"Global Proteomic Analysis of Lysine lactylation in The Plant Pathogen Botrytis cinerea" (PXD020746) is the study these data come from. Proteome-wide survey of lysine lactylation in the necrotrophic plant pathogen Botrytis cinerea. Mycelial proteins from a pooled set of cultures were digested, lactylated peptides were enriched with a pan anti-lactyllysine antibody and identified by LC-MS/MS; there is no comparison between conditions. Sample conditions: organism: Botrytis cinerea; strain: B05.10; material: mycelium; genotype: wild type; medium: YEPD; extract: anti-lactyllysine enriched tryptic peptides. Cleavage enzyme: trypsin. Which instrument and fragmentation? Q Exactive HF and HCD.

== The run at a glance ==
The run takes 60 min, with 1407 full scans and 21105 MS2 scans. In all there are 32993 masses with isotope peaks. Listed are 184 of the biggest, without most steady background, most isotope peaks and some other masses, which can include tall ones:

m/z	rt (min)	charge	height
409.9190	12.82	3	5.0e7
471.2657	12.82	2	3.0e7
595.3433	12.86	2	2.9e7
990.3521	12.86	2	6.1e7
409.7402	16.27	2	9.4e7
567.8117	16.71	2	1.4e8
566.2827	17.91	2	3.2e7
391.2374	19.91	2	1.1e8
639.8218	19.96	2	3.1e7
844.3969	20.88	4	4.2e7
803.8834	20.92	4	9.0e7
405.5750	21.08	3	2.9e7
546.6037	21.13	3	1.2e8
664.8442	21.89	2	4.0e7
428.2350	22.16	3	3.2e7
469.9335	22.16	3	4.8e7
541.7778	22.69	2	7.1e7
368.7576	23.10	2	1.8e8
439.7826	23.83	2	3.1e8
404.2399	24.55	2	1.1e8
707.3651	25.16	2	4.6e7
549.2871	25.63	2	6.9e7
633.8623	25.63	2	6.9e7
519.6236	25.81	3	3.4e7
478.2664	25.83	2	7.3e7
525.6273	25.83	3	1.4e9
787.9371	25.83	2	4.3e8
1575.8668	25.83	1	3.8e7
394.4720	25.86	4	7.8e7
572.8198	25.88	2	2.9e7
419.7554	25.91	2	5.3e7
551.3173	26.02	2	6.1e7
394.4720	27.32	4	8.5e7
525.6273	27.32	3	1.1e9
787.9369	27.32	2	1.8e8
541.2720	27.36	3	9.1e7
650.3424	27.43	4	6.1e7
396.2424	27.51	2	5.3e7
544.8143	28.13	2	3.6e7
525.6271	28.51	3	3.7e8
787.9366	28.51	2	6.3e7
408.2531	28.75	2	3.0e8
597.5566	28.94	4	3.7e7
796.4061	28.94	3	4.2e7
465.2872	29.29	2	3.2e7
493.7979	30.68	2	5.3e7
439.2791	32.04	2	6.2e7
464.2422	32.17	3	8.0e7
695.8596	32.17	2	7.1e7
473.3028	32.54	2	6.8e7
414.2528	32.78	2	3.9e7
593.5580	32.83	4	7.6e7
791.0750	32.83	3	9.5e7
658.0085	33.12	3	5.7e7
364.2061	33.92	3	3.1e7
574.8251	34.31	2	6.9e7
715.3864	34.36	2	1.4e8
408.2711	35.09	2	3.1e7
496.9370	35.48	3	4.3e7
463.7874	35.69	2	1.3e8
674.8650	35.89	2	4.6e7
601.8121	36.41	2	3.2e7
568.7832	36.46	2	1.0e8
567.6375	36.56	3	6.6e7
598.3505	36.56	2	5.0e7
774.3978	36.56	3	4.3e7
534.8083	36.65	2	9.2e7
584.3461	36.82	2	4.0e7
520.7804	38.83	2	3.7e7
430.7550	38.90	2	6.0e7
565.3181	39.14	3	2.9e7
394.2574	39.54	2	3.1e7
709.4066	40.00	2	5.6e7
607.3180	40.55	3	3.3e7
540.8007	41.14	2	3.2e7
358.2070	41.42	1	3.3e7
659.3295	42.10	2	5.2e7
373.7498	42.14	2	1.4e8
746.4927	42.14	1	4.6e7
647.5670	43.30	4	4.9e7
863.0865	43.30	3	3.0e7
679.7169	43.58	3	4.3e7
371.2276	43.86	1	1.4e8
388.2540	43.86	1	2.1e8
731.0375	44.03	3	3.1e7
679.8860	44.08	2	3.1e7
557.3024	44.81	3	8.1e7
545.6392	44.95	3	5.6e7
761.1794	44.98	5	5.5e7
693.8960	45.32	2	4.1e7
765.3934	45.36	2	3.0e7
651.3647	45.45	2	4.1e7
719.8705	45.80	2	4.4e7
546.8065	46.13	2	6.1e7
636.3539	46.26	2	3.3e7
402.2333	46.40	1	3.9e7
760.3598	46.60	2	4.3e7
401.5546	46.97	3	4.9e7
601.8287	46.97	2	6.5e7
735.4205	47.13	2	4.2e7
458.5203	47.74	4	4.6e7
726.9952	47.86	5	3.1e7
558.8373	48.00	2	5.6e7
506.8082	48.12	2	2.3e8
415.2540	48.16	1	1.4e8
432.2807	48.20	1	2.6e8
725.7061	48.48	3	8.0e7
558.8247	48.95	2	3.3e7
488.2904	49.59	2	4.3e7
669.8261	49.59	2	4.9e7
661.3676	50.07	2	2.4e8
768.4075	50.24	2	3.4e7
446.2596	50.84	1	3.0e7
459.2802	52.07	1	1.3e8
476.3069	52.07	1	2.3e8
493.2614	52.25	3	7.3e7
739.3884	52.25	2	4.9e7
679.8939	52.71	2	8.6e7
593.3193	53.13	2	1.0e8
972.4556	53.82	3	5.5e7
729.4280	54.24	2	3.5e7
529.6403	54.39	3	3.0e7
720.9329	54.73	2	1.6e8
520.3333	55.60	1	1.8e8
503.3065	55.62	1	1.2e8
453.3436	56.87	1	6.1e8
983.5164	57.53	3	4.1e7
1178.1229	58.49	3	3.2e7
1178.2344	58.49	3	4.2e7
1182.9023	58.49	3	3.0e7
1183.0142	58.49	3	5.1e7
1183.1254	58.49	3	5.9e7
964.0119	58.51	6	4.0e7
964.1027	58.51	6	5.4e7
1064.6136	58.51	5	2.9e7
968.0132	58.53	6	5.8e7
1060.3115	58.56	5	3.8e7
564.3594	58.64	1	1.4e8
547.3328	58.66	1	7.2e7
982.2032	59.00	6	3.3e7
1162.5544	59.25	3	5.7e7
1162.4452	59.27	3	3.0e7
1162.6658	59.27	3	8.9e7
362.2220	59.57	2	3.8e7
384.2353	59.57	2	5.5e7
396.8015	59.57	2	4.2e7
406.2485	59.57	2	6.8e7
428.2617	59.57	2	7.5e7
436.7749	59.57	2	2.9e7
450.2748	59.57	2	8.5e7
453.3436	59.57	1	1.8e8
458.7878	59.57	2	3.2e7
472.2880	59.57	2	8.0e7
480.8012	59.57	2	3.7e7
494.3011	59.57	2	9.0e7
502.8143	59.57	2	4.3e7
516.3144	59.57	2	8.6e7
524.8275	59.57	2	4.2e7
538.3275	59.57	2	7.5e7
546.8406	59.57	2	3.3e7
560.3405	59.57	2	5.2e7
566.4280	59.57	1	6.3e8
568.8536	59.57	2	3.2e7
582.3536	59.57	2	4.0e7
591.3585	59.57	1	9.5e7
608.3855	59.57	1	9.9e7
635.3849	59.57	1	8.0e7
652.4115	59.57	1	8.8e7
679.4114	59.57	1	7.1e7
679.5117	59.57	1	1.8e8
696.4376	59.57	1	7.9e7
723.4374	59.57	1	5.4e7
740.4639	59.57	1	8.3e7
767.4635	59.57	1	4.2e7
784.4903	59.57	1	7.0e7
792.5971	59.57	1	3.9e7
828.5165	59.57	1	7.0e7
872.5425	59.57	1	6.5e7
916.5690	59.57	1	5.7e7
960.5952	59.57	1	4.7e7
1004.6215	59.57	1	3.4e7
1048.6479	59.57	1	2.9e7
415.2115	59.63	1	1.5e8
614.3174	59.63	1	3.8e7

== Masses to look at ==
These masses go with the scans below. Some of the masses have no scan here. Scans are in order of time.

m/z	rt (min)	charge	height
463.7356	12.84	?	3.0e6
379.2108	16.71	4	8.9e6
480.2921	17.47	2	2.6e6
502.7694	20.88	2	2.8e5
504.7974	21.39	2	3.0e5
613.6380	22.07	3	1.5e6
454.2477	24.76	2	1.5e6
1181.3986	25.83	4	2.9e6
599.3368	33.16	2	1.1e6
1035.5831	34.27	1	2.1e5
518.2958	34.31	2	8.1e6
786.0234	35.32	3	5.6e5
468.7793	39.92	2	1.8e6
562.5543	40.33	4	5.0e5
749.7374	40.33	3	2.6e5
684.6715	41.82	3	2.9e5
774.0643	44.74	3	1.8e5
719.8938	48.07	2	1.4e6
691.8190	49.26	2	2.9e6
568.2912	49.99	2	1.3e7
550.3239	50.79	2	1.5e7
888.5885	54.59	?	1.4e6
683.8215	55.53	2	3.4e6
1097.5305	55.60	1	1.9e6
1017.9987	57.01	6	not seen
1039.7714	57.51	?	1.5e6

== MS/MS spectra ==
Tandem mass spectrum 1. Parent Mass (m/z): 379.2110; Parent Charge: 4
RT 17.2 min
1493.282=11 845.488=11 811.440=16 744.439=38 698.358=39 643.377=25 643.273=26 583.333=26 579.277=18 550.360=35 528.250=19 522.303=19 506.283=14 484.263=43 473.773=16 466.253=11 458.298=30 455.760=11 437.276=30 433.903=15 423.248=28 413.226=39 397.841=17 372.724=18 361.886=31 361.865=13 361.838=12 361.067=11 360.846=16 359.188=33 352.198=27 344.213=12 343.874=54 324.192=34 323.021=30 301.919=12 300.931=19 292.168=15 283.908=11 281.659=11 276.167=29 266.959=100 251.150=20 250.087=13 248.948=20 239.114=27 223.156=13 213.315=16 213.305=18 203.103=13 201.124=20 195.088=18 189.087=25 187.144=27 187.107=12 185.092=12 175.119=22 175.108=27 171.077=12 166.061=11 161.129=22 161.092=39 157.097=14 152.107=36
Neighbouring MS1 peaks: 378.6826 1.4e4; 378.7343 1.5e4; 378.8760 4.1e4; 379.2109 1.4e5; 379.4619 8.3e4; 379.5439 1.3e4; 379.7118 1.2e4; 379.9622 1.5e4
Assignments:
175.12 y(1) +R
276.17 y(2) +T
413.23 y(3) +H
484.26 y(4) +A
583.33 y(5) +V
292.17 y(5)²⁺
698.36 y(6) +D
811.44 y(7) +L
433.90 y(11)³⁺
352.20 b(3) +LTH
466.25 b(8)²⁺
187.14 a(2)
Peptide matches:
1. LTHLTHLDVAHTR - confident

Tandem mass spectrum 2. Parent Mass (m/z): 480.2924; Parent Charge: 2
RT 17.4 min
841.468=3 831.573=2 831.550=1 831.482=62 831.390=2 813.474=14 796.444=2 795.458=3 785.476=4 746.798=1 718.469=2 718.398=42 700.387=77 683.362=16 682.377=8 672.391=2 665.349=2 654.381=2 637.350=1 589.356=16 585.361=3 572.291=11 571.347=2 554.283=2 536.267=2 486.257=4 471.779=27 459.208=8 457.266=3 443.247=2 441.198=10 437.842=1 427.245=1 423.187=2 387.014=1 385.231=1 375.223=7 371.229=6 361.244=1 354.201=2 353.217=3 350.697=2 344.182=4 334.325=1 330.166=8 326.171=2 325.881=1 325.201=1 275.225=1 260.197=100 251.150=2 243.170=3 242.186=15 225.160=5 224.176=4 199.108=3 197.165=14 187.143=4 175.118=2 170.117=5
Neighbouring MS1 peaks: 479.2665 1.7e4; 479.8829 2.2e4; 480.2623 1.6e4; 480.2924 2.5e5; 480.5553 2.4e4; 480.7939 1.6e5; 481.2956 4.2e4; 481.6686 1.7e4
Assignments:
260.20 y(2) +LK
375.22 y(3) +D
589.36 y(4) +K[hydroxyisobutyryl]
718.40 y(5) +E
831.48 y(6) +L
242.19 b(2) +KL
371.23 b(3) +E
585.36 b(4) +K[hydroxyisobutyryl]
700.39 b(5) +D
350.70 b(5)²⁺
813.47 b(6) +L
243.17 y(2)-NH3
571.35 y(4)-H2O
224.18 b(2)-H2O
225.16 b(2)-NH3
353.22 b(3)-H2O
354.20 b(3)-NH3
682.38 b(5)-H2O
683.36 b(5)-NH3
795.46 b(6)-H2O
796.44 b(6)-NH3
672.39 a(5)
785.48 a(6)
471.78 precursor-NH3²⁺
326.17 int(EK[hydroxyisobutyryl]-H2O)
330.17 int(K[hydroxyisobutyryl]D)
344.18 int(EK[hydroxyisobutyryl])
441.20 int(EK[hydroxyisobutyryl]D-H2O)
443.25 int(K[hydroxyisobutyryl]DL)
457.27 int(LEK[hydroxyisobutyryl])
459.21 int(EK[hydroxyisobutyryl]D)
572.29 int(LEK[hydroxyisobutyryl]D)
Peptide matches:
1. KLEK[hydroxyisobutyryl]DLK - fairly confident

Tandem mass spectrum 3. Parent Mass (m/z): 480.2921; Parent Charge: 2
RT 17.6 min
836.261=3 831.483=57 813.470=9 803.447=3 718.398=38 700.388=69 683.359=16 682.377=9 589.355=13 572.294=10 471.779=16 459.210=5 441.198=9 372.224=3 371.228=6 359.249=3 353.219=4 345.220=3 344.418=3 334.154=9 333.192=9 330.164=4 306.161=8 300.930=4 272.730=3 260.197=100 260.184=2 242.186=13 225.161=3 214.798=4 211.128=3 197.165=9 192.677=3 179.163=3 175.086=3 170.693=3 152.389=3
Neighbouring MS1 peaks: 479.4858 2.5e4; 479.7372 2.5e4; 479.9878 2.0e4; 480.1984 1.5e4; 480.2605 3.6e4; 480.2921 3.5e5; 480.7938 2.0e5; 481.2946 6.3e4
Same precursor as scan 2 and at about the same time. Recurring here: that scan's b(2), b(3), b(5), b(6), y(2), y(4), y(5) and y(6).
Assignments:
260.20 y(2) +LK
589.36 y(4) +K[hydroxyisobutyryl]D
718.40 y(5) +E
831.48 y(6) +L
242.19 b(2) +KL
371.23 b(3) +E
700.39 b(5) +K[hydroxyisobutyryl]D
813.47 b(6) +L
225.16 b(2)-NH3
353.22 b(3)-H2O
682.38 b(5)-H2O
683.36 b(5)-NH3
471.78 precursor-NH3²⁺
330.16 int(K[hydroxyisobutyryl]D)
441.20 int(EK[hydroxyisobutyryl]D-H2O)
459.21 int(EK[hydroxyisobutyryl]D)
572.29 int(LEK[hydroxyisobutyryl]D)
Peptide matches:
1. KLEK[hydroxyisobutyryl]DLK - fairly confident

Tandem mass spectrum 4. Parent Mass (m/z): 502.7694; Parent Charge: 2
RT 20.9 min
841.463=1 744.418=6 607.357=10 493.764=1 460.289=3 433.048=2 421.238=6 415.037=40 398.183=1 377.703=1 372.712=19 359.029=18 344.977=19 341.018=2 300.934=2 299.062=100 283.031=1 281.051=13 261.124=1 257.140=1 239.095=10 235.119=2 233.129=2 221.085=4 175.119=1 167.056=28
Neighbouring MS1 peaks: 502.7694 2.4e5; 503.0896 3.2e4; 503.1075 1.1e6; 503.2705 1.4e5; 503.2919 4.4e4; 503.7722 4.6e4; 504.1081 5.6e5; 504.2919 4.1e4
Assignments:
175.12 y(1) +R
460.29 y(3) +K[hydroxyisobutyryl]A
607.36 y(4) +F
744.42 y(5) +H
372.71 y(5)²⁺
841.46 y(6) +P
421.24 y(6)²⁺
261.12 b(2) +YP
398.18 b(3) +H
233.13 a(2)
493.76 precursor-H2O²⁺
Peptide matches:
1. YPHFK[hydroxyisobutyryl]AR - fairly confident

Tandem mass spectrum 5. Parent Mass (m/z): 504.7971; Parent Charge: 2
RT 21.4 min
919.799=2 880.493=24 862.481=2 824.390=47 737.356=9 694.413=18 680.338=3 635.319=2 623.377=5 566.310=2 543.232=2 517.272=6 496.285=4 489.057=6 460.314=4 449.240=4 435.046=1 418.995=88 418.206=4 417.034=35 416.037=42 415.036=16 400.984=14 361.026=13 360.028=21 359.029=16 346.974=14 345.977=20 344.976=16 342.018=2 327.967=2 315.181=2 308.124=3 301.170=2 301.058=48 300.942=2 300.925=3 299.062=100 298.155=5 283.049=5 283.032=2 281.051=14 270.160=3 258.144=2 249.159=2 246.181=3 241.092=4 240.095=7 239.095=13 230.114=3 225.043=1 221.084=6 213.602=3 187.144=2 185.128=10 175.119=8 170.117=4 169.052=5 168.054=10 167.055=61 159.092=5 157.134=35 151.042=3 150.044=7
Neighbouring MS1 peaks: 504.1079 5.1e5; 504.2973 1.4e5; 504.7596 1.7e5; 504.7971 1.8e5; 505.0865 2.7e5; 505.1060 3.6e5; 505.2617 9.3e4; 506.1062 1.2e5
Assignments:
246.18 y(2) +VK
460.31 y(3) +K[hydroxyisobutyryl]
623.38 y(4) +Y
694.41 y(5) +A
880.49 y(6) +W
315.18 b(2) +KW
862.48 b(6)
298.16 b(2)-NH3
496.29 precursor-NH3²⁺
159.09 imm W
Peptide matches:
1. KWAYK[hydroxyisobutyryl]VK - tentative

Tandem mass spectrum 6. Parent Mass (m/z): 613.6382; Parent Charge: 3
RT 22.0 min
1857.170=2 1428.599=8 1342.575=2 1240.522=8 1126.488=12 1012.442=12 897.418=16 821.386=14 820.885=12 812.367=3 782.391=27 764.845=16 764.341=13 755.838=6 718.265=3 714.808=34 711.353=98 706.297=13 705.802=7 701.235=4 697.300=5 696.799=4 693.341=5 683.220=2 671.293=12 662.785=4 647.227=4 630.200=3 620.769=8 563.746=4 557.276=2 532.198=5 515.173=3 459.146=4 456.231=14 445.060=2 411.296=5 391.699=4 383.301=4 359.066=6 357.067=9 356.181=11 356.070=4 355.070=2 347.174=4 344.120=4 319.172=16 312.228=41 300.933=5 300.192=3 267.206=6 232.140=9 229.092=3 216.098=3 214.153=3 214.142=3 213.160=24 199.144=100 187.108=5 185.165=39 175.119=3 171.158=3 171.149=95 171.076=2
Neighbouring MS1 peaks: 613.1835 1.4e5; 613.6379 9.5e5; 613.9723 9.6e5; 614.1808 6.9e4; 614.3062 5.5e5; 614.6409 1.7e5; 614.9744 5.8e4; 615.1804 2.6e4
Assignments:
175.12 y(1) +R
232.14 y(2) +G
319.17 y(3) +S
456.23 y(4) +H
557.28 y(5) +T
711.35 y(7) +PG
356.18 y(7)²⁺
782.39 y(8) +A
391.70 y(8)²⁺
897.42 y(9) +D
1012.44 y(10) +D
1126.49 y(11) +N
563.75 y(11)²⁺
1240.52 y(12) +N
620.77 y(12)²⁺
671.29 y(13)²⁺ +T
1428.60 y(14) +S
714.81 y(14)²⁺
764.34 y(15)²⁺ +V
820.89 y(16)²⁺ +I
199.14 b(2) +VV
312.23 b(3) +I
411.30 b(4) +V
693.34 y(7)-H2O
347.17 y(7)-H2O²⁺
662.79 y(13)-NH3²⁺
705.80 y(14)-H2O²⁺
706.30 y(14)-NH3²⁺
812.37 y(16)-NH3²⁺
171.15 a(2)
383.30 a(4)
185.17 int(VI-CO)
187.11 int(VS)
213.16 int(VI)
216.10 int(TN)
229.09 int(NN)
300.19 int(IVS)
344.12 int(NND)
459.15 int(NNDD)
764.85 y(15)²⁺ M+1
821.39 y(16)²⁺ M+1
Peptide matches:
1. VVIVSTNNDDAPGTHSGR - confident

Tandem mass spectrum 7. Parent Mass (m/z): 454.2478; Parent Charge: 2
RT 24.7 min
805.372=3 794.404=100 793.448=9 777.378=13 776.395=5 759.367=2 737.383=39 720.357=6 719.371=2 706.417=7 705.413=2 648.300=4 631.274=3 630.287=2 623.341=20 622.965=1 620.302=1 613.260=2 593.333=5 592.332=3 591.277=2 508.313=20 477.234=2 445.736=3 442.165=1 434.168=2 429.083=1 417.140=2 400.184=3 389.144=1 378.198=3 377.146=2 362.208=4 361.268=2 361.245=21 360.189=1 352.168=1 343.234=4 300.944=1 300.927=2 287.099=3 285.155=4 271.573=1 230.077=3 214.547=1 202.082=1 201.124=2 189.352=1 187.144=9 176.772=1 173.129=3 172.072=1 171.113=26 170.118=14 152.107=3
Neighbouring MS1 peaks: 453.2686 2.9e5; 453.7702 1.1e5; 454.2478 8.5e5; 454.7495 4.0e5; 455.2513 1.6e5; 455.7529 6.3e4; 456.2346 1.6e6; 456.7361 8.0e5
Assignments:
361.25 y(2) +K[hydroxyisobutyryl]K
508.31 y(3) +F
623.34 y(4) +D
737.38 y(5) +N
794.40 y(6) +G
171.11 b(2) +LG
285.16 b(3) +N
400.18 b(4) +D
343.23 y(2)-H2O
719.37 y(5)-H2O
720.36 y(5)-NH3
360.19 y(5)-H2O²⁺
776.40 y(6)-H2O
777.38 y(6)-NH3
445.74 precursor-NH3²⁺
172.07 int(GN)
202.08 int(ND-CO)
230.08 int(ND)
287.10 int(GND)
362.21 int(FK[hydroxyisobutyryl])
377.15 int(NDF)
434.17 int(GNDF)
477.23 int(DFK[hydroxyisobutyryl])
591.28 int(NDFK[hydroxyisobutyryl])
Peptide matches:
1. LGNDFK[hydroxyisobutyryl]K - leaning
2. LGNDFKK[hydroxyisobutyryl] - doubtful

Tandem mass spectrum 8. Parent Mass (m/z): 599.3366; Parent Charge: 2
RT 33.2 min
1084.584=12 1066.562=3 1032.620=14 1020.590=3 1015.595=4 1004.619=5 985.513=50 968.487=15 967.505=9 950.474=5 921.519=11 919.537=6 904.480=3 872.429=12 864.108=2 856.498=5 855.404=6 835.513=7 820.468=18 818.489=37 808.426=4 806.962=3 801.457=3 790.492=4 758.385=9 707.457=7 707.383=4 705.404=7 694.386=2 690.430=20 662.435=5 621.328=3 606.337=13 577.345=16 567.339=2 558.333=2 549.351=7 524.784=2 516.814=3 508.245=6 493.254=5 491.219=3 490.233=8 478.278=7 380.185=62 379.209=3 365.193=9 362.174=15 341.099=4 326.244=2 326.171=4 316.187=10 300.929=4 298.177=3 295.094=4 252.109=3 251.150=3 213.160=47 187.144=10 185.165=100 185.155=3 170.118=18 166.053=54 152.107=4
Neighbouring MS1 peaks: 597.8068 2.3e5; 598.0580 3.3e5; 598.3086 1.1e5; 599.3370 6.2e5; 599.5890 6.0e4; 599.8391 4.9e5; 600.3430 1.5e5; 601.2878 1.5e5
Assignments:
166.05 y(1) +M[Oxidation]
380.19 y(2) +K[hydroxyisobutyryl]
508.25 y(3) +Q
621.33 y(4) +L
758.39 y(5) +H
872.43 y(6) +N
985.51 y(7) +I
1084.58 y(8) +V
213.16 b(2) +IV
326.24 b(3) +I
577.35 b(5) +NH
690.43 b(6) +L
818.49 b(7) +Q
1032.62 b(8) +K[hydroxyisobutyryl]
516.81 b(8)²⁺
316.19 y(2)-CH4SO
362.17 y(2)-H2O
490.23 y(3)-H2O
491.22 y(3)-NH3
694.39 y(5)-CH4SO
808.43 y(6)-CH4SO
855.40 y(6)-NH3
921.52 y(7)-CH4SO
968.49 y(7)-NH3
1020.59 y(8)-CH4SO
801.46 b(7)-NH3
1015.60 b(8)-NH3
185.17 a(2)
549.35 a(5)
662.44 a(6)
790.49 a(7)
1004.62 a(8)
567.34 precursor-CH4SO²⁺
251.15 int(HL)
252.11 int(NH)
365.19 int(INH)
379.21 int(HLQ)
478.28 int(INHL)
493.25 int(NHLQ)
Peptide matches:
1. IVINHLQK[hydroxyisobutyryl]M[Oxidation] - fairly confident

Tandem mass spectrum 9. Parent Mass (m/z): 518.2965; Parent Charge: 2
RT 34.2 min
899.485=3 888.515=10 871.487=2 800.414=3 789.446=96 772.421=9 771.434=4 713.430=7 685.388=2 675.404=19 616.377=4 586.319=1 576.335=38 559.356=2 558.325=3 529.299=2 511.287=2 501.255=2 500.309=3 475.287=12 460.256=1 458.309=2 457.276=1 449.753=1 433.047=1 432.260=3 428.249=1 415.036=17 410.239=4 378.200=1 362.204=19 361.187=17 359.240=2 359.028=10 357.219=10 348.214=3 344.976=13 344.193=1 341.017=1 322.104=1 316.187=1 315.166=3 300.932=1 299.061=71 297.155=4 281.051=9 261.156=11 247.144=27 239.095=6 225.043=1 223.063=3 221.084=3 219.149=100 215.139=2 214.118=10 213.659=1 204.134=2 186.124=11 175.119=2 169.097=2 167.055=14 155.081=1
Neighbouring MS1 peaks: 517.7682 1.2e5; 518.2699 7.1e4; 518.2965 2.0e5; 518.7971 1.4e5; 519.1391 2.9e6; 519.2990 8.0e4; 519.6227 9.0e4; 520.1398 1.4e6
Assignments:
204.13 y(2) +GK
261.16 y(3) +G
362.20 y(4) +T
475.29 y(5) +L
576.34 y(6) +T
675.40 y(7) +V
789.45 y(8) +N
888.52 y(9) +V
247.14 b(2) +FV
361.19 b(3) +N
460.26 b(4) +V
186.12 y(2)-H2O
344.19 y(4)-H2O
457.28 y(5)-H2O
558.33 y(6)-H2O
771.43 y(8)-H2O
772.42 y(8)-NH3
871.49 y(9)-NH3
219.15 a(2)
432.26 a(4)
214.12 int(VN)
215.14 int(TL)
297.16 int(NVT-H2O)
315.17 int(NVT)
316.19 int(TLT)
428.25 int(NVTL)
Peptide matches:
1. FVNVTLTGGK - confident

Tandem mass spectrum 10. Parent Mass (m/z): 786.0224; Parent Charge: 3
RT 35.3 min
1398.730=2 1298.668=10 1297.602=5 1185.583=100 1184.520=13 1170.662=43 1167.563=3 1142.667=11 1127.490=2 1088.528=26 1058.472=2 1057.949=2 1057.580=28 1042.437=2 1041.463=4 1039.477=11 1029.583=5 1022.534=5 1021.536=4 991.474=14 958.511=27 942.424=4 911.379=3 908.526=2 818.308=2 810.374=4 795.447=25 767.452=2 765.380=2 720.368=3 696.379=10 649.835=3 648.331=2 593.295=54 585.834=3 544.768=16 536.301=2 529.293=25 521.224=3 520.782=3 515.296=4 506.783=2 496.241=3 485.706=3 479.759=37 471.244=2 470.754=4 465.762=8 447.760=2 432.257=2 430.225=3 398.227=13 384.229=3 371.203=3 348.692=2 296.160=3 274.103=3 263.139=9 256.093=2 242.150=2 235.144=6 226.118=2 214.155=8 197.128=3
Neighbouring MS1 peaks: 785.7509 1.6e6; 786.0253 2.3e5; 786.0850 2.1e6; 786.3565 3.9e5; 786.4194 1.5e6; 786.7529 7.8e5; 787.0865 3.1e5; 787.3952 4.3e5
Assignments:
371.20 y(3) +HSK
810.37 y(6) +FYE
1127.49 y(9) +STE
1184.52 y(10) +G
1297.60 y(11) +L
1057.95 y(19)²⁺
242.15 b(2) +QI
296.16 b(3)-NH3
214.16 a(2)
Peptide matches:
1. QIASDAC[Carbamidomethyl]QNALGSTEFYEHSK - fairly confident

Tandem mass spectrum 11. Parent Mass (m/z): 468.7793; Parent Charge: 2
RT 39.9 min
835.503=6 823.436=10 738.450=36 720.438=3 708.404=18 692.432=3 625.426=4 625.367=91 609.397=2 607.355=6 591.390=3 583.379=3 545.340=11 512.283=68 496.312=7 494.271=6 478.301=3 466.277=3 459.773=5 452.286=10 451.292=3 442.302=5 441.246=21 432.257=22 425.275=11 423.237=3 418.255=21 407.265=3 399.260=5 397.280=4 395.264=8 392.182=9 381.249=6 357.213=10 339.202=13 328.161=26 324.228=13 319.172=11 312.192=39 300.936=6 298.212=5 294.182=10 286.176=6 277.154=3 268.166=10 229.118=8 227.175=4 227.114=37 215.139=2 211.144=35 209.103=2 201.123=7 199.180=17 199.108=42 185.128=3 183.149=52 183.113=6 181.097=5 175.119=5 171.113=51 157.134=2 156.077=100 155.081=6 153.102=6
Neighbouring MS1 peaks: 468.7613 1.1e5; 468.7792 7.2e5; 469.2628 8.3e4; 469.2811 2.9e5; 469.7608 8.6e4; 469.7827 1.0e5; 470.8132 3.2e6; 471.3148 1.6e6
Assignments:
156.08 y(1) +H
227.11 y(2) +A
328.16 y(3) +T
441.25 y(4) +L
512.28 y(5) +A
625.37 y(6) +I
738.45 y(7) +I
835.50 y(8) +P
418.26 y(8)²⁺
199.11 b(2) +TP
312.19 b(3) +I
425.28 b(4) +I
496.31 b(5) +A
609.40 b(6) +L
209.10 y(2)-H2O
423.24 y(4)-H2O
494.27 y(5)-H2O
607.36 y(6)-H2O
720.44 y(7)-H2O
181.10 b(2)-H2O
294.18 b(3)-H2O
407.27 b(4)-H2O
478.30 b(5)-H2O
591.39 b(6)-H2O
692.43 b(7)-H2O
171.11 a(2)
397.28 a(4)
459.77 precursor-H2O²⁺
157.13 int(IA-CO)
183.15 int(PI-CO)
185.13 int(IA)
199.18 int(II-CO)
211.14 int(PI)
215.14 int(LT)
227.18 int(II)
268.17 int(ALT-H2O)
286.18 int(ALT)
298.21 int(IIA)
324.23 int(PII)
357.21 int(ALTA)
395.26 int(PIIA)
399.26 int(IALT)
Peptide matches:
1. TPIIALTAH - confident

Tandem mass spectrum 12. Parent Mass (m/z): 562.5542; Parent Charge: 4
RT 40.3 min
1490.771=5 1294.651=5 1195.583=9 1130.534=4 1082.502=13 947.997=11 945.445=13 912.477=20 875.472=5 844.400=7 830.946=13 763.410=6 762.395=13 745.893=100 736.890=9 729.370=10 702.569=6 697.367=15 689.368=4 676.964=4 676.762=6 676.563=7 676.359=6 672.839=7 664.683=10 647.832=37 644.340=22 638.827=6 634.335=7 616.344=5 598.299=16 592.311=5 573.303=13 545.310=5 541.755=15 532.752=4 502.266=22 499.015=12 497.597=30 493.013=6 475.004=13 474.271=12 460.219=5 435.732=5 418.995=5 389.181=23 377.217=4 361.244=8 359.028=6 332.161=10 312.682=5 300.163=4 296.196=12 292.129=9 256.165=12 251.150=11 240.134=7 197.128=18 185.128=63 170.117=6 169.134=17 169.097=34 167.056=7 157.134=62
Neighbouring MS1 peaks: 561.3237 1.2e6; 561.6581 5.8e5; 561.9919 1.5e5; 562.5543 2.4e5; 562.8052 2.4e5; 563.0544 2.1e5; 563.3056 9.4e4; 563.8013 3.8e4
Assignments:
361.24 y(2) +K[hydroxyisobutyryl]K
592.31 y(4) +C[Carbamidomethyl]A
729.37 y(5) +H
844.40 y(6) +D
945.45 y(7) +T
1082.50 y(8) +H
541.76 y(8)²⁺
1195.58 y(9) +L
598.30 y(9)²⁺
1294.65 y(10) +V
647.83 y(10)²⁺
697.37 y(11)²⁺ +V
1490.77 y(12) +P
745.89 y(12)²⁺
497.60 y(12)³⁺
830.95 y(14)²⁺ +GI
912.48 y(15)²⁺ +Y
948.00 y(16)²⁺ +A
664.68 y(17)³⁺ +P
185.13 b(2) +AL
256.17 b(3) +A
644.34 b(7)
532.75 y(8)-H2O²⁺
638.83 y(10)-H2O²⁺
736.89 y(12)-H2O²⁺
157.13 a(2)
616.34 a(7)
169.10 int(AP)
169.13 int(PV-CO)
197.13 int(PV)
240.13 int(APA)
251.15 int(LH)
292.13 int(AYG)
296.20 int(PVV)
332.16 int(PAY)
389.18 int(PAYG)
502.27 int(PAYGI)
Peptide matches:
1. ALAPAYGIPVVLHTDHC[Carbamidomethyl]AK[hydroxyisobutyryl]K - fairly confident

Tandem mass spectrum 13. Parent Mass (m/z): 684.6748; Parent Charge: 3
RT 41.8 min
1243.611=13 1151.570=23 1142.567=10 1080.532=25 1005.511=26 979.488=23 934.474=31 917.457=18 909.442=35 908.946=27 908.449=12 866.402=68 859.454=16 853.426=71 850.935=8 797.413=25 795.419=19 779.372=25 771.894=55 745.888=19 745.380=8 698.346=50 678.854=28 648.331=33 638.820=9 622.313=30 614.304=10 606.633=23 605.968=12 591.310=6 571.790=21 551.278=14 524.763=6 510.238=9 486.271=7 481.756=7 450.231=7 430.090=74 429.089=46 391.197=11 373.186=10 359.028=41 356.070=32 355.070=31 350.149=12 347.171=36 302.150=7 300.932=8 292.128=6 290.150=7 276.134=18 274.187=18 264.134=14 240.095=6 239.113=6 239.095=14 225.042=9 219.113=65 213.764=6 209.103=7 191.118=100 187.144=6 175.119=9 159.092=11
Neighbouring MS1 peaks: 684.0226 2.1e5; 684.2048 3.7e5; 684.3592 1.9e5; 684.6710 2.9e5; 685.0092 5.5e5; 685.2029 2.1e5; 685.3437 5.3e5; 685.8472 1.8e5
Assignments:
175.12 y(1) +R
450.23 y(4) +TSS
551.28 y(5) +T
698.35 y(6) +F
797.41 y(7) +V
934.47 y(8) +H
1005.51 y(9) +A
1142.57 y(10) +H
571.79 y(10)²⁺
1243.61 y(11) +T
622.31 y(11)²⁺
678.85 y(12)²⁺ +L
771.89 y(13)²⁺ +W
853.43 y(14)²⁺ +Y
917.46 y(15)²⁺ +Q
219.11 b(2) +AF
347.17 b(3) +Q
510.24 b(4) +Y
908.45 y(15)-H2O²⁺
908.95 y(15)-NH3²⁺
191.12 a(2)
209.10 int(HA)
239.11 int(TH)
264.13 int(QY-CO)
276.13 int(FQ)
292.13 int(QY)
350.15 int(YW)
159.09 imm W
909.44 y(15)-NH3²⁺ M+1
Peptide matches:
1. AFQYWLTHAHVFTTSSR - confident

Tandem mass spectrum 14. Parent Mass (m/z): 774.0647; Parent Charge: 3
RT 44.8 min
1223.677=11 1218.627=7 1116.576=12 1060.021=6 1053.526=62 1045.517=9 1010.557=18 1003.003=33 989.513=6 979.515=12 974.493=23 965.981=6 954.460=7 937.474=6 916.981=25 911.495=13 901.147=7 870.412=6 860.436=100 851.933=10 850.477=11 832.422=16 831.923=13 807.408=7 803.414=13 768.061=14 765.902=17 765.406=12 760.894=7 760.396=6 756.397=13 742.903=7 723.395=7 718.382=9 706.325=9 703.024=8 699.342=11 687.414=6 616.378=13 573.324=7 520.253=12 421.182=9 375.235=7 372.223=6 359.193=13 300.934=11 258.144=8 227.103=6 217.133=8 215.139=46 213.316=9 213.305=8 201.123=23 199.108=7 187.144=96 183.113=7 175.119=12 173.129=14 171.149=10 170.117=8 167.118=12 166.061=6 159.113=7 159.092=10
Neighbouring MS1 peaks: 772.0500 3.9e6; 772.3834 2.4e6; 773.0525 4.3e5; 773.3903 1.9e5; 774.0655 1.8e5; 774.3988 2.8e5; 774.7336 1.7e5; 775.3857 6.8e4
Assignments:
175.12 y(1) +R
375.24 y(3) +IS
616.38 y(6) +GAI
687.41 y(7) +A
850.48 y(8) +Y
979.52 y(9) +E
1116.58 y(10) +H
803.41 y(14)²⁺
831.92 y(15)²⁺ +G
860.44 y(16)²⁺ +G
916.98 y(17)²⁺ +L
974.49 y(18)²⁺ +D
1003.00 y(19)²⁺ +G
1053.53 y(20)²⁺ +T
215.14 b(2) +TL
965.98 y(18)-NH3²⁺
187.14 a(2)
768.06 precursor-H2O³⁺
173.13 int(IS-CO)
183.11 int(IS-H2O)
201.12 int(IS)
832.42 y(15)²⁺ M+1
Peptide matches:
1. TLTGDLGGSSK[hydroxyisobutyryl]THEYAGAIISR - leaning

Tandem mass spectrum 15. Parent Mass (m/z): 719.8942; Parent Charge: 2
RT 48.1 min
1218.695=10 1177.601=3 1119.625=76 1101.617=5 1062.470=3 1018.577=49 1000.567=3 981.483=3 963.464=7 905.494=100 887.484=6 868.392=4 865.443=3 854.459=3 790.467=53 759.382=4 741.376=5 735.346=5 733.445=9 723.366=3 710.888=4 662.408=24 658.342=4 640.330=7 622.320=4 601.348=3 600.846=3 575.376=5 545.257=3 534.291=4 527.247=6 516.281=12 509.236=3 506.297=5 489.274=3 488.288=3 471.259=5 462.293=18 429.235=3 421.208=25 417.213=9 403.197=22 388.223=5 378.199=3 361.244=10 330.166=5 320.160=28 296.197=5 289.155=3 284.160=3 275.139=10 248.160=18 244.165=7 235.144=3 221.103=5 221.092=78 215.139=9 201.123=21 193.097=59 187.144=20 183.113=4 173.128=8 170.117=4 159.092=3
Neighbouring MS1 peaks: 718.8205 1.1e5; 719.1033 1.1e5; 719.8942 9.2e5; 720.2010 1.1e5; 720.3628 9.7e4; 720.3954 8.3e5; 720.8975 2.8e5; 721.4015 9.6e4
Assignments:
248.16 y(2) +TK
361.24 y(3) +I
462.29 y(4) +T
575.38 y(5) +L
662.41 y(6) +S
733.45 y(7) +A
790.47 y(8) +G
905.49 y(9) +D
1018.58 y(10) +L
1119.63 y(11) +T
1218.70 y(12) +V
221.09 b(2) +GY
320.16 b(3) +V
421.21 b(4) +T
534.29 b(5) +L
887.48 y(9)-H2O
1000.57 y(10)-H2O
1101.62 y(11)-H2O
600.85 y(12)-H2O²⁺
403.20 b(4)-H2O
516.28 b(5)-H2O
193.10 a(2)
506.30 a(5)
710.89 precursor-H2O²⁺
173.13 int(VT-CO)
183.11 int(VT-H2O)
187.14 int(TL-CO)
201.12 int(VT)
215.14 int(TL)
330.17 int(TLD)
429.24 int(VTLD)
601.35 y(12)-H2O²⁺ M+1
Peptide matches:
1. GYVTLDGASLTITK - confident

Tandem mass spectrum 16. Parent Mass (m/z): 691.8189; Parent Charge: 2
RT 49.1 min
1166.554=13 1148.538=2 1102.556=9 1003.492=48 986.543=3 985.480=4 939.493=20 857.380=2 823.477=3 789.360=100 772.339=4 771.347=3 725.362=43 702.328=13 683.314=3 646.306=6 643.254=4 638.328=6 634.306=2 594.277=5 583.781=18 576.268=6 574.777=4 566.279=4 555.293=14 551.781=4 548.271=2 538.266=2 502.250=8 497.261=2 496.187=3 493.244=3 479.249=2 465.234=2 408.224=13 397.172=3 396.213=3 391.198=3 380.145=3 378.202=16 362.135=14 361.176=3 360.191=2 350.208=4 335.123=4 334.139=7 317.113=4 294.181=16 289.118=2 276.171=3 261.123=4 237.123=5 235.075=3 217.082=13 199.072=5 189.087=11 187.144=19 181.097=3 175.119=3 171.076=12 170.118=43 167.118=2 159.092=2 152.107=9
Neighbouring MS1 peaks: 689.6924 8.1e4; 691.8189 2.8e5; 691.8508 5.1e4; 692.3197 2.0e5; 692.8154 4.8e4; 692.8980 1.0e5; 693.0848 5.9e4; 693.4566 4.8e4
Assignments:
294.18 y(2) +FK
408.22 y(3) +N
555.29 y(4) +F
702.33 y(5) +M[Oxidation]
789.36 y(6) +S
1003.49 y(7) +K[hydroxyisobutyryl]
502.25 y(7)²⁺
1166.55 y(8) +Y
583.78 y(8)²⁺
634.31 y(9)²⁺ +T
217.08 b(2) +DT
380.15 b(3) +Y
594.28 b(4) +K[hydroxyisobutyryl]
276.17 y(2)-H2O
391.20 y(3)-NH3
538.27 y(4)-NH3
638.33 y(5)-CH4SO
725.36 y(6)-CH4SO
771.35 y(6)-H2O
772.34 y(6)-NH3
939.49 y(7)-CH4SO
985.48 y(7)-H2O
493.24 y(7)-H2O²⁺
1102.56 y(8)-CH4SO
1148.54 y(8)-H2O
551.78 y(8)-CH4SO²⁺
574.78 y(8)-H2O²⁺
199.07 b(2)-H2O
362.14 b(3)-H2O
576.27 b(4)-H2O
189.09 a(2)
566.28 a(4)
235.08 int(SM[Oxidation])
350.21 int(YK[hydroxyisobutyryl]-CO)
378.20 int(YK[hydroxyisobutyryl])
465.23 int(YK[hydroxyisobutyryl]S)
479.25 int(TYK[hydroxyisobutyryl])
496.19 int(SM[Oxidation]FN)
Peptide matches:
1. DTYK[hydroxyisobutyryl]SM[Oxidation]FNFK - fairly confident

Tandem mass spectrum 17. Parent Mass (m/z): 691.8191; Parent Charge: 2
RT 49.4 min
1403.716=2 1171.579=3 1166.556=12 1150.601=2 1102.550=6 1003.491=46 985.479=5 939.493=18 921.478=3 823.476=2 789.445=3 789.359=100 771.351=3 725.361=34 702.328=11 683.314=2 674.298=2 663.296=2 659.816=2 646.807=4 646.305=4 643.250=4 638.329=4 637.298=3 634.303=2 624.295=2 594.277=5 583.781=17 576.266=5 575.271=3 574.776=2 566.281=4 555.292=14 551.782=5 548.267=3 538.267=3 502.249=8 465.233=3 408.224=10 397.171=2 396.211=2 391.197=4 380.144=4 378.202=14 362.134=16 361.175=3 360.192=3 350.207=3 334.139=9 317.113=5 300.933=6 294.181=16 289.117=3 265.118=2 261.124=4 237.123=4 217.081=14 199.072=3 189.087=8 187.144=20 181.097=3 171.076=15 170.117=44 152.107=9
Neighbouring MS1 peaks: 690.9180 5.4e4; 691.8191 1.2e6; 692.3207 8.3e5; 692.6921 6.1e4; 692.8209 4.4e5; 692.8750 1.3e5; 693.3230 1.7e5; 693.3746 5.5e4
Same precursor as scan 16 and at about the same time. Shared peaks include that scan's y(4), y(5), y(6), y(7), y(7)²⁺, y(8), y(8)²⁺ and y(9)²⁺.
Assignments:
294.18 y(2) +FK
408.22 y(3) +N
555.29 y(4) +F
702.33 y(5) +M[Oxidation]
789.36 y(6) +S
1003.49 y(7) +K[hydroxyisobutyryl]
502.25 y(7)²⁺
1166.56 y(8) +Y
583.78 y(8)²⁺
634.30 y(9)²⁺ +T
217.08 b(2) +DT
380.14 b(3) +Y
594.28 b(4) +K[hydroxyisobutyryl]
391.20 y(3)-NH3
538.27 y(4)-NH3
638.33 y(5)-CH4SO
725.36 y(6)-CH4SO
771.35 y(6)-H2O
939.49 y(7)-CH4SO
985.48 y(7)-H2O
1102.55 y(8)-CH4SO
551.78 y(8)-CH4SO²⁺
574.78 y(8)-H2O²⁺
575.27 y(8)-NH3²⁺
199.07 b(2)-H2O
362.13 b(3)-H2O
576.27 b(4)-H2O
663.30 b(5)-H2O
189.09 a(2)
566.28 a(4)
659.82 precursor-CH4SO²⁺
237.12 int(TY-CO)
265.12 int(TY)
350.21 int(YK[hydroxyisobutyryl]-CO)
378.20 int(YK[hydroxyisobutyryl])
465.23 int(YK[hydroxyisobutyryl]S)
Peptide matches:
1. DTYK[hydroxyisobutyryl]SM[Oxidation]FNFK - fairly confident

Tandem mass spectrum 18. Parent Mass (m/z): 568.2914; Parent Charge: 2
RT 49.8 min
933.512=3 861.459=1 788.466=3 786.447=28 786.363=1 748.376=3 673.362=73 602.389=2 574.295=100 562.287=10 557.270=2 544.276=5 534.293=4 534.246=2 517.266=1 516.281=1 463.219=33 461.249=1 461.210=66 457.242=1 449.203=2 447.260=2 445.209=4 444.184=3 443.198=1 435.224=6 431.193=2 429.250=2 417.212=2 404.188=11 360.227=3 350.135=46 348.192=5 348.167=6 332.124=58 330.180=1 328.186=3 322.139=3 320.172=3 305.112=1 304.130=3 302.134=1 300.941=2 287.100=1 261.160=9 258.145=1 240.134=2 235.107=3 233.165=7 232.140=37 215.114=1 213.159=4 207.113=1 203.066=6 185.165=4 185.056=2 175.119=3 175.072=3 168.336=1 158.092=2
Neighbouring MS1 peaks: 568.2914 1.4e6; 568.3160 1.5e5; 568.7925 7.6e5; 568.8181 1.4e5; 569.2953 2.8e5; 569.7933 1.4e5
Assignments:
175.12 y(1) +R
232.14 y(2) +G
404.19 y(4) +GD
461.21 y(5) +G
574.30 y(6) +I
673.36 y(7) +V
786.45 y(8) +L
933.51 y(9) +F
203.07 b(2) +DS
350.14 b(3) +F
463.22 b(4) +L
562.29 b(5) +V
158.09 y(1)-NH3
215.11 y(2)-NH3
443.20 y(5)-H2O
444.18 y(5)-NH3
557.27 y(6)-NH3
185.06 b(2)-H2O
332.12 b(3)-H2O
445.21 b(4)-H2O
544.28 b(5)-H2O
175.07 a(2)
322.14 a(3)
435.22 a(4)
534.29 a(5)
185.17 int(LV-CO)
207.11 int(SF-CO)
213.16 int(LV)
233.17 int(FL-CO)
235.11 int(SF)
261.16 int(FL)
287.10 int(GGDG)
330.18 int(SFL-H2O)
348.19 int(SFL)
360.23 int(FLV)
447.26 int(SFLV)
Peptide matches:
1. DSFLVIGGDGR - confident

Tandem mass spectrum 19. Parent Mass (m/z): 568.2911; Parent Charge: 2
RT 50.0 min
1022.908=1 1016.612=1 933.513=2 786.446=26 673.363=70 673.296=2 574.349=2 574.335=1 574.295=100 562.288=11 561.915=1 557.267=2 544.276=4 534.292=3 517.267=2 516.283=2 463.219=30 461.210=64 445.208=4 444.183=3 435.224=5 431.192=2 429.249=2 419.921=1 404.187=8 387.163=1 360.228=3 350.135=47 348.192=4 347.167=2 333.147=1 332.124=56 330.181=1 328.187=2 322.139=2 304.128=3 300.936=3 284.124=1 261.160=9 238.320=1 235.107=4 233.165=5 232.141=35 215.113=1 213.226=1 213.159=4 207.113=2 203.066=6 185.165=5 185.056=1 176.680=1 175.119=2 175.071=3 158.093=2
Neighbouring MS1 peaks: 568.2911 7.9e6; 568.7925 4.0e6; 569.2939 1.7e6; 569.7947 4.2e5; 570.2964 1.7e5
Same precursor as scan 18 and at about the same time. The peaks in common include that scan's y(1), y(2), y(4), y(5), y(6), y(7), y(8) and y(9).
Assignments:
175.12 y(1) +R
232.14 y(2) +G
347.17 y(3) +D
404.19 y(4) +G
461.21 y(5) +G
574.30 y(6) +I
673.36 y(7) +V
786.45 y(8) +L
933.51 y(9) +F
203.07 b(2) +DS
350.14 b(3) +F
463.22 b(4) +L
562.29 b(5) +V
158.09 y(1)-NH3
215.11 y(2)-NH3
387.16 y(4)-NH3
444.18 y(5)-NH3
557.27 y(6)-NH3
185.06 b(2)-H2O
332.12 b(3)-H2O
445.21 b(4)-H2O
544.28 b(5)-H2O
175.07 a(2)
322.14 a(3)
435.22 a(4)
534.29 a(5)
185.17 int(LV-CO)
207.11 int(SF-CO)
213.16 int(LV)
233.17 int(FL-CO)
235.11 int(SF)
261.16 int(FL)
330.18 int(SFL-H2O)
348.19 int(SFL)
360.23 int(FLV)
Peptide matches:
1. DSFLVIGGDGR - confident

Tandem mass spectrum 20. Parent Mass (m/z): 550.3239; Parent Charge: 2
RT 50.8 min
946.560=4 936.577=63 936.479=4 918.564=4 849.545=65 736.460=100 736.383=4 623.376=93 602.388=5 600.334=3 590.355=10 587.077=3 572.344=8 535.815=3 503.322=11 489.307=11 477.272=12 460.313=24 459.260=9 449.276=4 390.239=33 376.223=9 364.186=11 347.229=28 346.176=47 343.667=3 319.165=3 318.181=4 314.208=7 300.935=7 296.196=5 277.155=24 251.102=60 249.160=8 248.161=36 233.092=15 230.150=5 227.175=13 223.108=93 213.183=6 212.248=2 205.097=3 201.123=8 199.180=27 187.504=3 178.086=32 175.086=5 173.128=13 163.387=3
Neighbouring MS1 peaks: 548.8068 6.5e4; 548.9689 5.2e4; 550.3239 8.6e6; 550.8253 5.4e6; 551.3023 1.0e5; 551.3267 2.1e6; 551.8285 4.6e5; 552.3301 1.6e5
Assignments:
248.16 y(2) +TK
347.23 y(3) +V
460.31 y(4) +L
623.38 y(5) +Y
736.46 y(6) +I
849.55 y(7) +I
936.58 y(8) +S
251.10 b(2) +YS
364.19 b(3) +I
477.27 b(4) +I
230.15 y(2)-H2O
918.56 y(8)-H2O
233.09 b(2)-H2O
346.18 b(3)-H2O
459.26 b(4)-H2O
223.11 a(2)
449.28 a(4)
173.13 int(SI-CO)
199.18 int(II-CO)
201.12 int(SI)
227.18 int(II)
249.16 int(IY-CO)
277.16 int(IY)
296.20 int(SII-H2O)
314.21 int(SII)
376.22 int(YLV)
390.24 int(IIY)
489.31 int(IYLV)
503.32 int(IIYL)
Peptide matches:
1. YSIIYLVTK - confident

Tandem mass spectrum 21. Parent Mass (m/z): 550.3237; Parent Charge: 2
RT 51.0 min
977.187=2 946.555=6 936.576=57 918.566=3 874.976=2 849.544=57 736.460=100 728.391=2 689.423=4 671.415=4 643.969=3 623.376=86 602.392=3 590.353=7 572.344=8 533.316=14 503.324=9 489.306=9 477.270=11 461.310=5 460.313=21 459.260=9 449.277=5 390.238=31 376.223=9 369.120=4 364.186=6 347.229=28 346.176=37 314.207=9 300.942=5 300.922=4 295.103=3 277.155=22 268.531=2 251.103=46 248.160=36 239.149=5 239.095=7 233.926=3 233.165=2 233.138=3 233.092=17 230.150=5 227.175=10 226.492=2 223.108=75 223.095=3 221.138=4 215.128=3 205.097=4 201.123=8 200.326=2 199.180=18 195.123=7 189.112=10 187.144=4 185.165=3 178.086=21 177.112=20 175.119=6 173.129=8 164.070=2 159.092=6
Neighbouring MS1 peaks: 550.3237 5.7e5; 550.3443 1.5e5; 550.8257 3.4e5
Same precursor as scan 20 and at about the same time. Shared peaks include that scan's b(4), y(2), y(3), y(4), y(5), y(6), y(7) and y(8).
Assignments:
248.16 y(2) +TK
347.23 y(3) +V
460.31 y(4) +L
623.38 y(5) +Y
736.46 y(6) +I
849.54 y(7) +I
936.58 y(8) +S
251.10 b(2) +YS
364.19 b(3) +I
477.27 b(4) +I
230.15 y(2)-H2O
918.57 y(8)-H2O
233.09 b(2)-H2O
346.18 b(3)-H2O
459.26 b(4)-H2O
223.11 a(2)
449.28 a(4)
173.13 int(SI-CO)
199.18 int(II-CO)
201.12 int(SI)
227.18 int(II)
277.16 int(IY)
314.21 int(SII)
376.22 int(YLV)
390.24 int(IIY)
489.31 int(IYLV)
503.32 int(IIYL)
Peptide matches:
1. YSIIYLVTK - confident

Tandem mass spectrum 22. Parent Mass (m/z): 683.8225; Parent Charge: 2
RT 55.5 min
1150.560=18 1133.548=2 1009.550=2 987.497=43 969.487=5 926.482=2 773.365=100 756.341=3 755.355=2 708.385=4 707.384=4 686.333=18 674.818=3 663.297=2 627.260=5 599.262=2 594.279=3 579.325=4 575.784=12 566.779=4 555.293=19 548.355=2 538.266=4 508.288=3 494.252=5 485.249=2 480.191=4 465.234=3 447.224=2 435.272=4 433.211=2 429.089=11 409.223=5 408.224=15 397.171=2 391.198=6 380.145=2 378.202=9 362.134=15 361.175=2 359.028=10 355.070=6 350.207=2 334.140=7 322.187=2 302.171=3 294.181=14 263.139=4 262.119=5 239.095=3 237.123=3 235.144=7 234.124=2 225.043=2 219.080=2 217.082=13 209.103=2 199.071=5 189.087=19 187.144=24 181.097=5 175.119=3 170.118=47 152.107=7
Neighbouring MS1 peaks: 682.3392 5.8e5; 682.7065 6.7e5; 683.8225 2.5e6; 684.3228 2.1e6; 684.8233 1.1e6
Compared with scan 16, this peptide measures about 15.99 Da lighter. Shared peaks include that scan's b(2), b(3), b(4), y(2), y(3) and y(4). Shifted by that mass, divided by the ion's charge: scan 16's y(5) to 686.33, y(6) to 773.37, y(7) to 987.50, y(7)²⁺ to 494.25, y(8) to 1150.56.
Assignments:
294.18 y(2) +FK
408.22 y(3) +N
555.29 y(4) +F
686.33 y(5) +M
773.37 y(6) +S
987.50 y(7) +K[hydroxyisobutyryl]
494.25 y(7)²⁺
1150.56 y(8) +Y
575.78 y(8)²⁺
217.08 b(2) +DT
380.15 b(3) +Y
594.28 b(4) +K[hydroxyisobutyryl]
391.20 y(3)-NH3
538.27 y(4)-NH3
755.36 y(6)-H2O
756.34 y(6)-NH3
969.49 y(7)-H2O
485.25 y(7)-H2O²⁺
566.78 y(8)-H2O²⁺
199.07 b(2)-H2O
362.13 b(3)-H2O
663.30 b(5)-H2O
189.09 a(2)
674.82 precursor-H2O²⁺
219.08 int(SM)
234.12 int(FN-CO)
262.12 int(FN)
302.17 int(K[hydroxyisobutyryl]S)
350.21 int(YK[hydroxyisobutyryl]-CO)
378.20 int(YK[hydroxyisobutyryl])
433.21 int(K[hydroxyisobutyryl]SM)
447.22 int(YK[hydroxyisobutyryl]S-H2O)
465.23 int(YK[hydroxyisobutyryl]S)
480.19 int(SMFN)
Peptide matches:
1. DTYK[hydroxyisobutyryl]SMFNFK - fairly confident

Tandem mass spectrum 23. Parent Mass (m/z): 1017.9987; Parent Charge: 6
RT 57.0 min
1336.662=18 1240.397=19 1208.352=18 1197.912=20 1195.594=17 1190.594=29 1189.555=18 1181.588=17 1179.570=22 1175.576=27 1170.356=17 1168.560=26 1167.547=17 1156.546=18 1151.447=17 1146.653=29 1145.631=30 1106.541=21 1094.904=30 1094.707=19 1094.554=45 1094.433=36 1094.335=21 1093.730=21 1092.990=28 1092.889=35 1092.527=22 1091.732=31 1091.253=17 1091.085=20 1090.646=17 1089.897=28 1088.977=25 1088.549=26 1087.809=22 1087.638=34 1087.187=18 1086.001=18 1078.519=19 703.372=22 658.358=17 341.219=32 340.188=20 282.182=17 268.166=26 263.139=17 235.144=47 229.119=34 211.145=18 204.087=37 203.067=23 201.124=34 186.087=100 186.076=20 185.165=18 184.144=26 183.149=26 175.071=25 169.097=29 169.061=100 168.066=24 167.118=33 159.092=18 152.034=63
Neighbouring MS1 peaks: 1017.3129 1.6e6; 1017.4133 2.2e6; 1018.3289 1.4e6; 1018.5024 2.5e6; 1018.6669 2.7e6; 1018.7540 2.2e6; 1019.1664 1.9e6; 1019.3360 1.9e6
Assignments: nothing assigned
Peptide matches: no confident match

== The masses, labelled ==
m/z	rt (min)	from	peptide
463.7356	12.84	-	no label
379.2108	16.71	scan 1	LTHLTHLDVAHTR
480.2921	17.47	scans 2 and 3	KLEK[hydroxyisobutyryl]DLK
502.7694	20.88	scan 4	YPHFK[hydroxyisobutyryl]AR
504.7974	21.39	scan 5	KWAYK[hydroxyisobutyryl]VK (only a guess)
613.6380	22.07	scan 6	VVIVSTNNDDAPGTHSGR
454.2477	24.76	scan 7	LGNDFK[hydroxyisobutyryl]K (site uncertain)
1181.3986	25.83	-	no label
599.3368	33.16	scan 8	IVINHLQK[hydroxyisobutyryl]M[Oxidation]
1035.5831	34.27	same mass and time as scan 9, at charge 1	FVNVTLTGGK
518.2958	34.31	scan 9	FVNVTLTGGK
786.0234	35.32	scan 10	QIASDAC[Carbamidomethyl]QNALGSTEFYEHSK
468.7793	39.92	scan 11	TPIIALTAH
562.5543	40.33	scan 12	ALAPAYGIPVVLHTDHC[Carbamidomethyl]AK[hydroxyisobutyryl]K
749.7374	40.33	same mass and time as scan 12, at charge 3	ALAPAYGIPVVLHTDHC[Carbamidomethyl]AK[hydroxyisobutyryl]K
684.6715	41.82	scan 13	AFQYWLTHAHVFTTSSR
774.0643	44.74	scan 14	TLTGDLGGSSK[hydroxyisobutyryl]THEYAGAIISR (uncertain)
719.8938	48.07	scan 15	GYVTLDGASLTITK
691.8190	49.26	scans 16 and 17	DTYK[hydroxyisobutyryl]SM[Oxidation]FNFK
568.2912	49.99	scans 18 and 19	DSFLVIGGDGR
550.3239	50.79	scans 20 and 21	YSIIYLVTK
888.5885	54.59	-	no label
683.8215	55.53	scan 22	DTYK[hydroxyisobutyryl]SMFNFK
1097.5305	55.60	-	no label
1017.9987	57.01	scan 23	no label
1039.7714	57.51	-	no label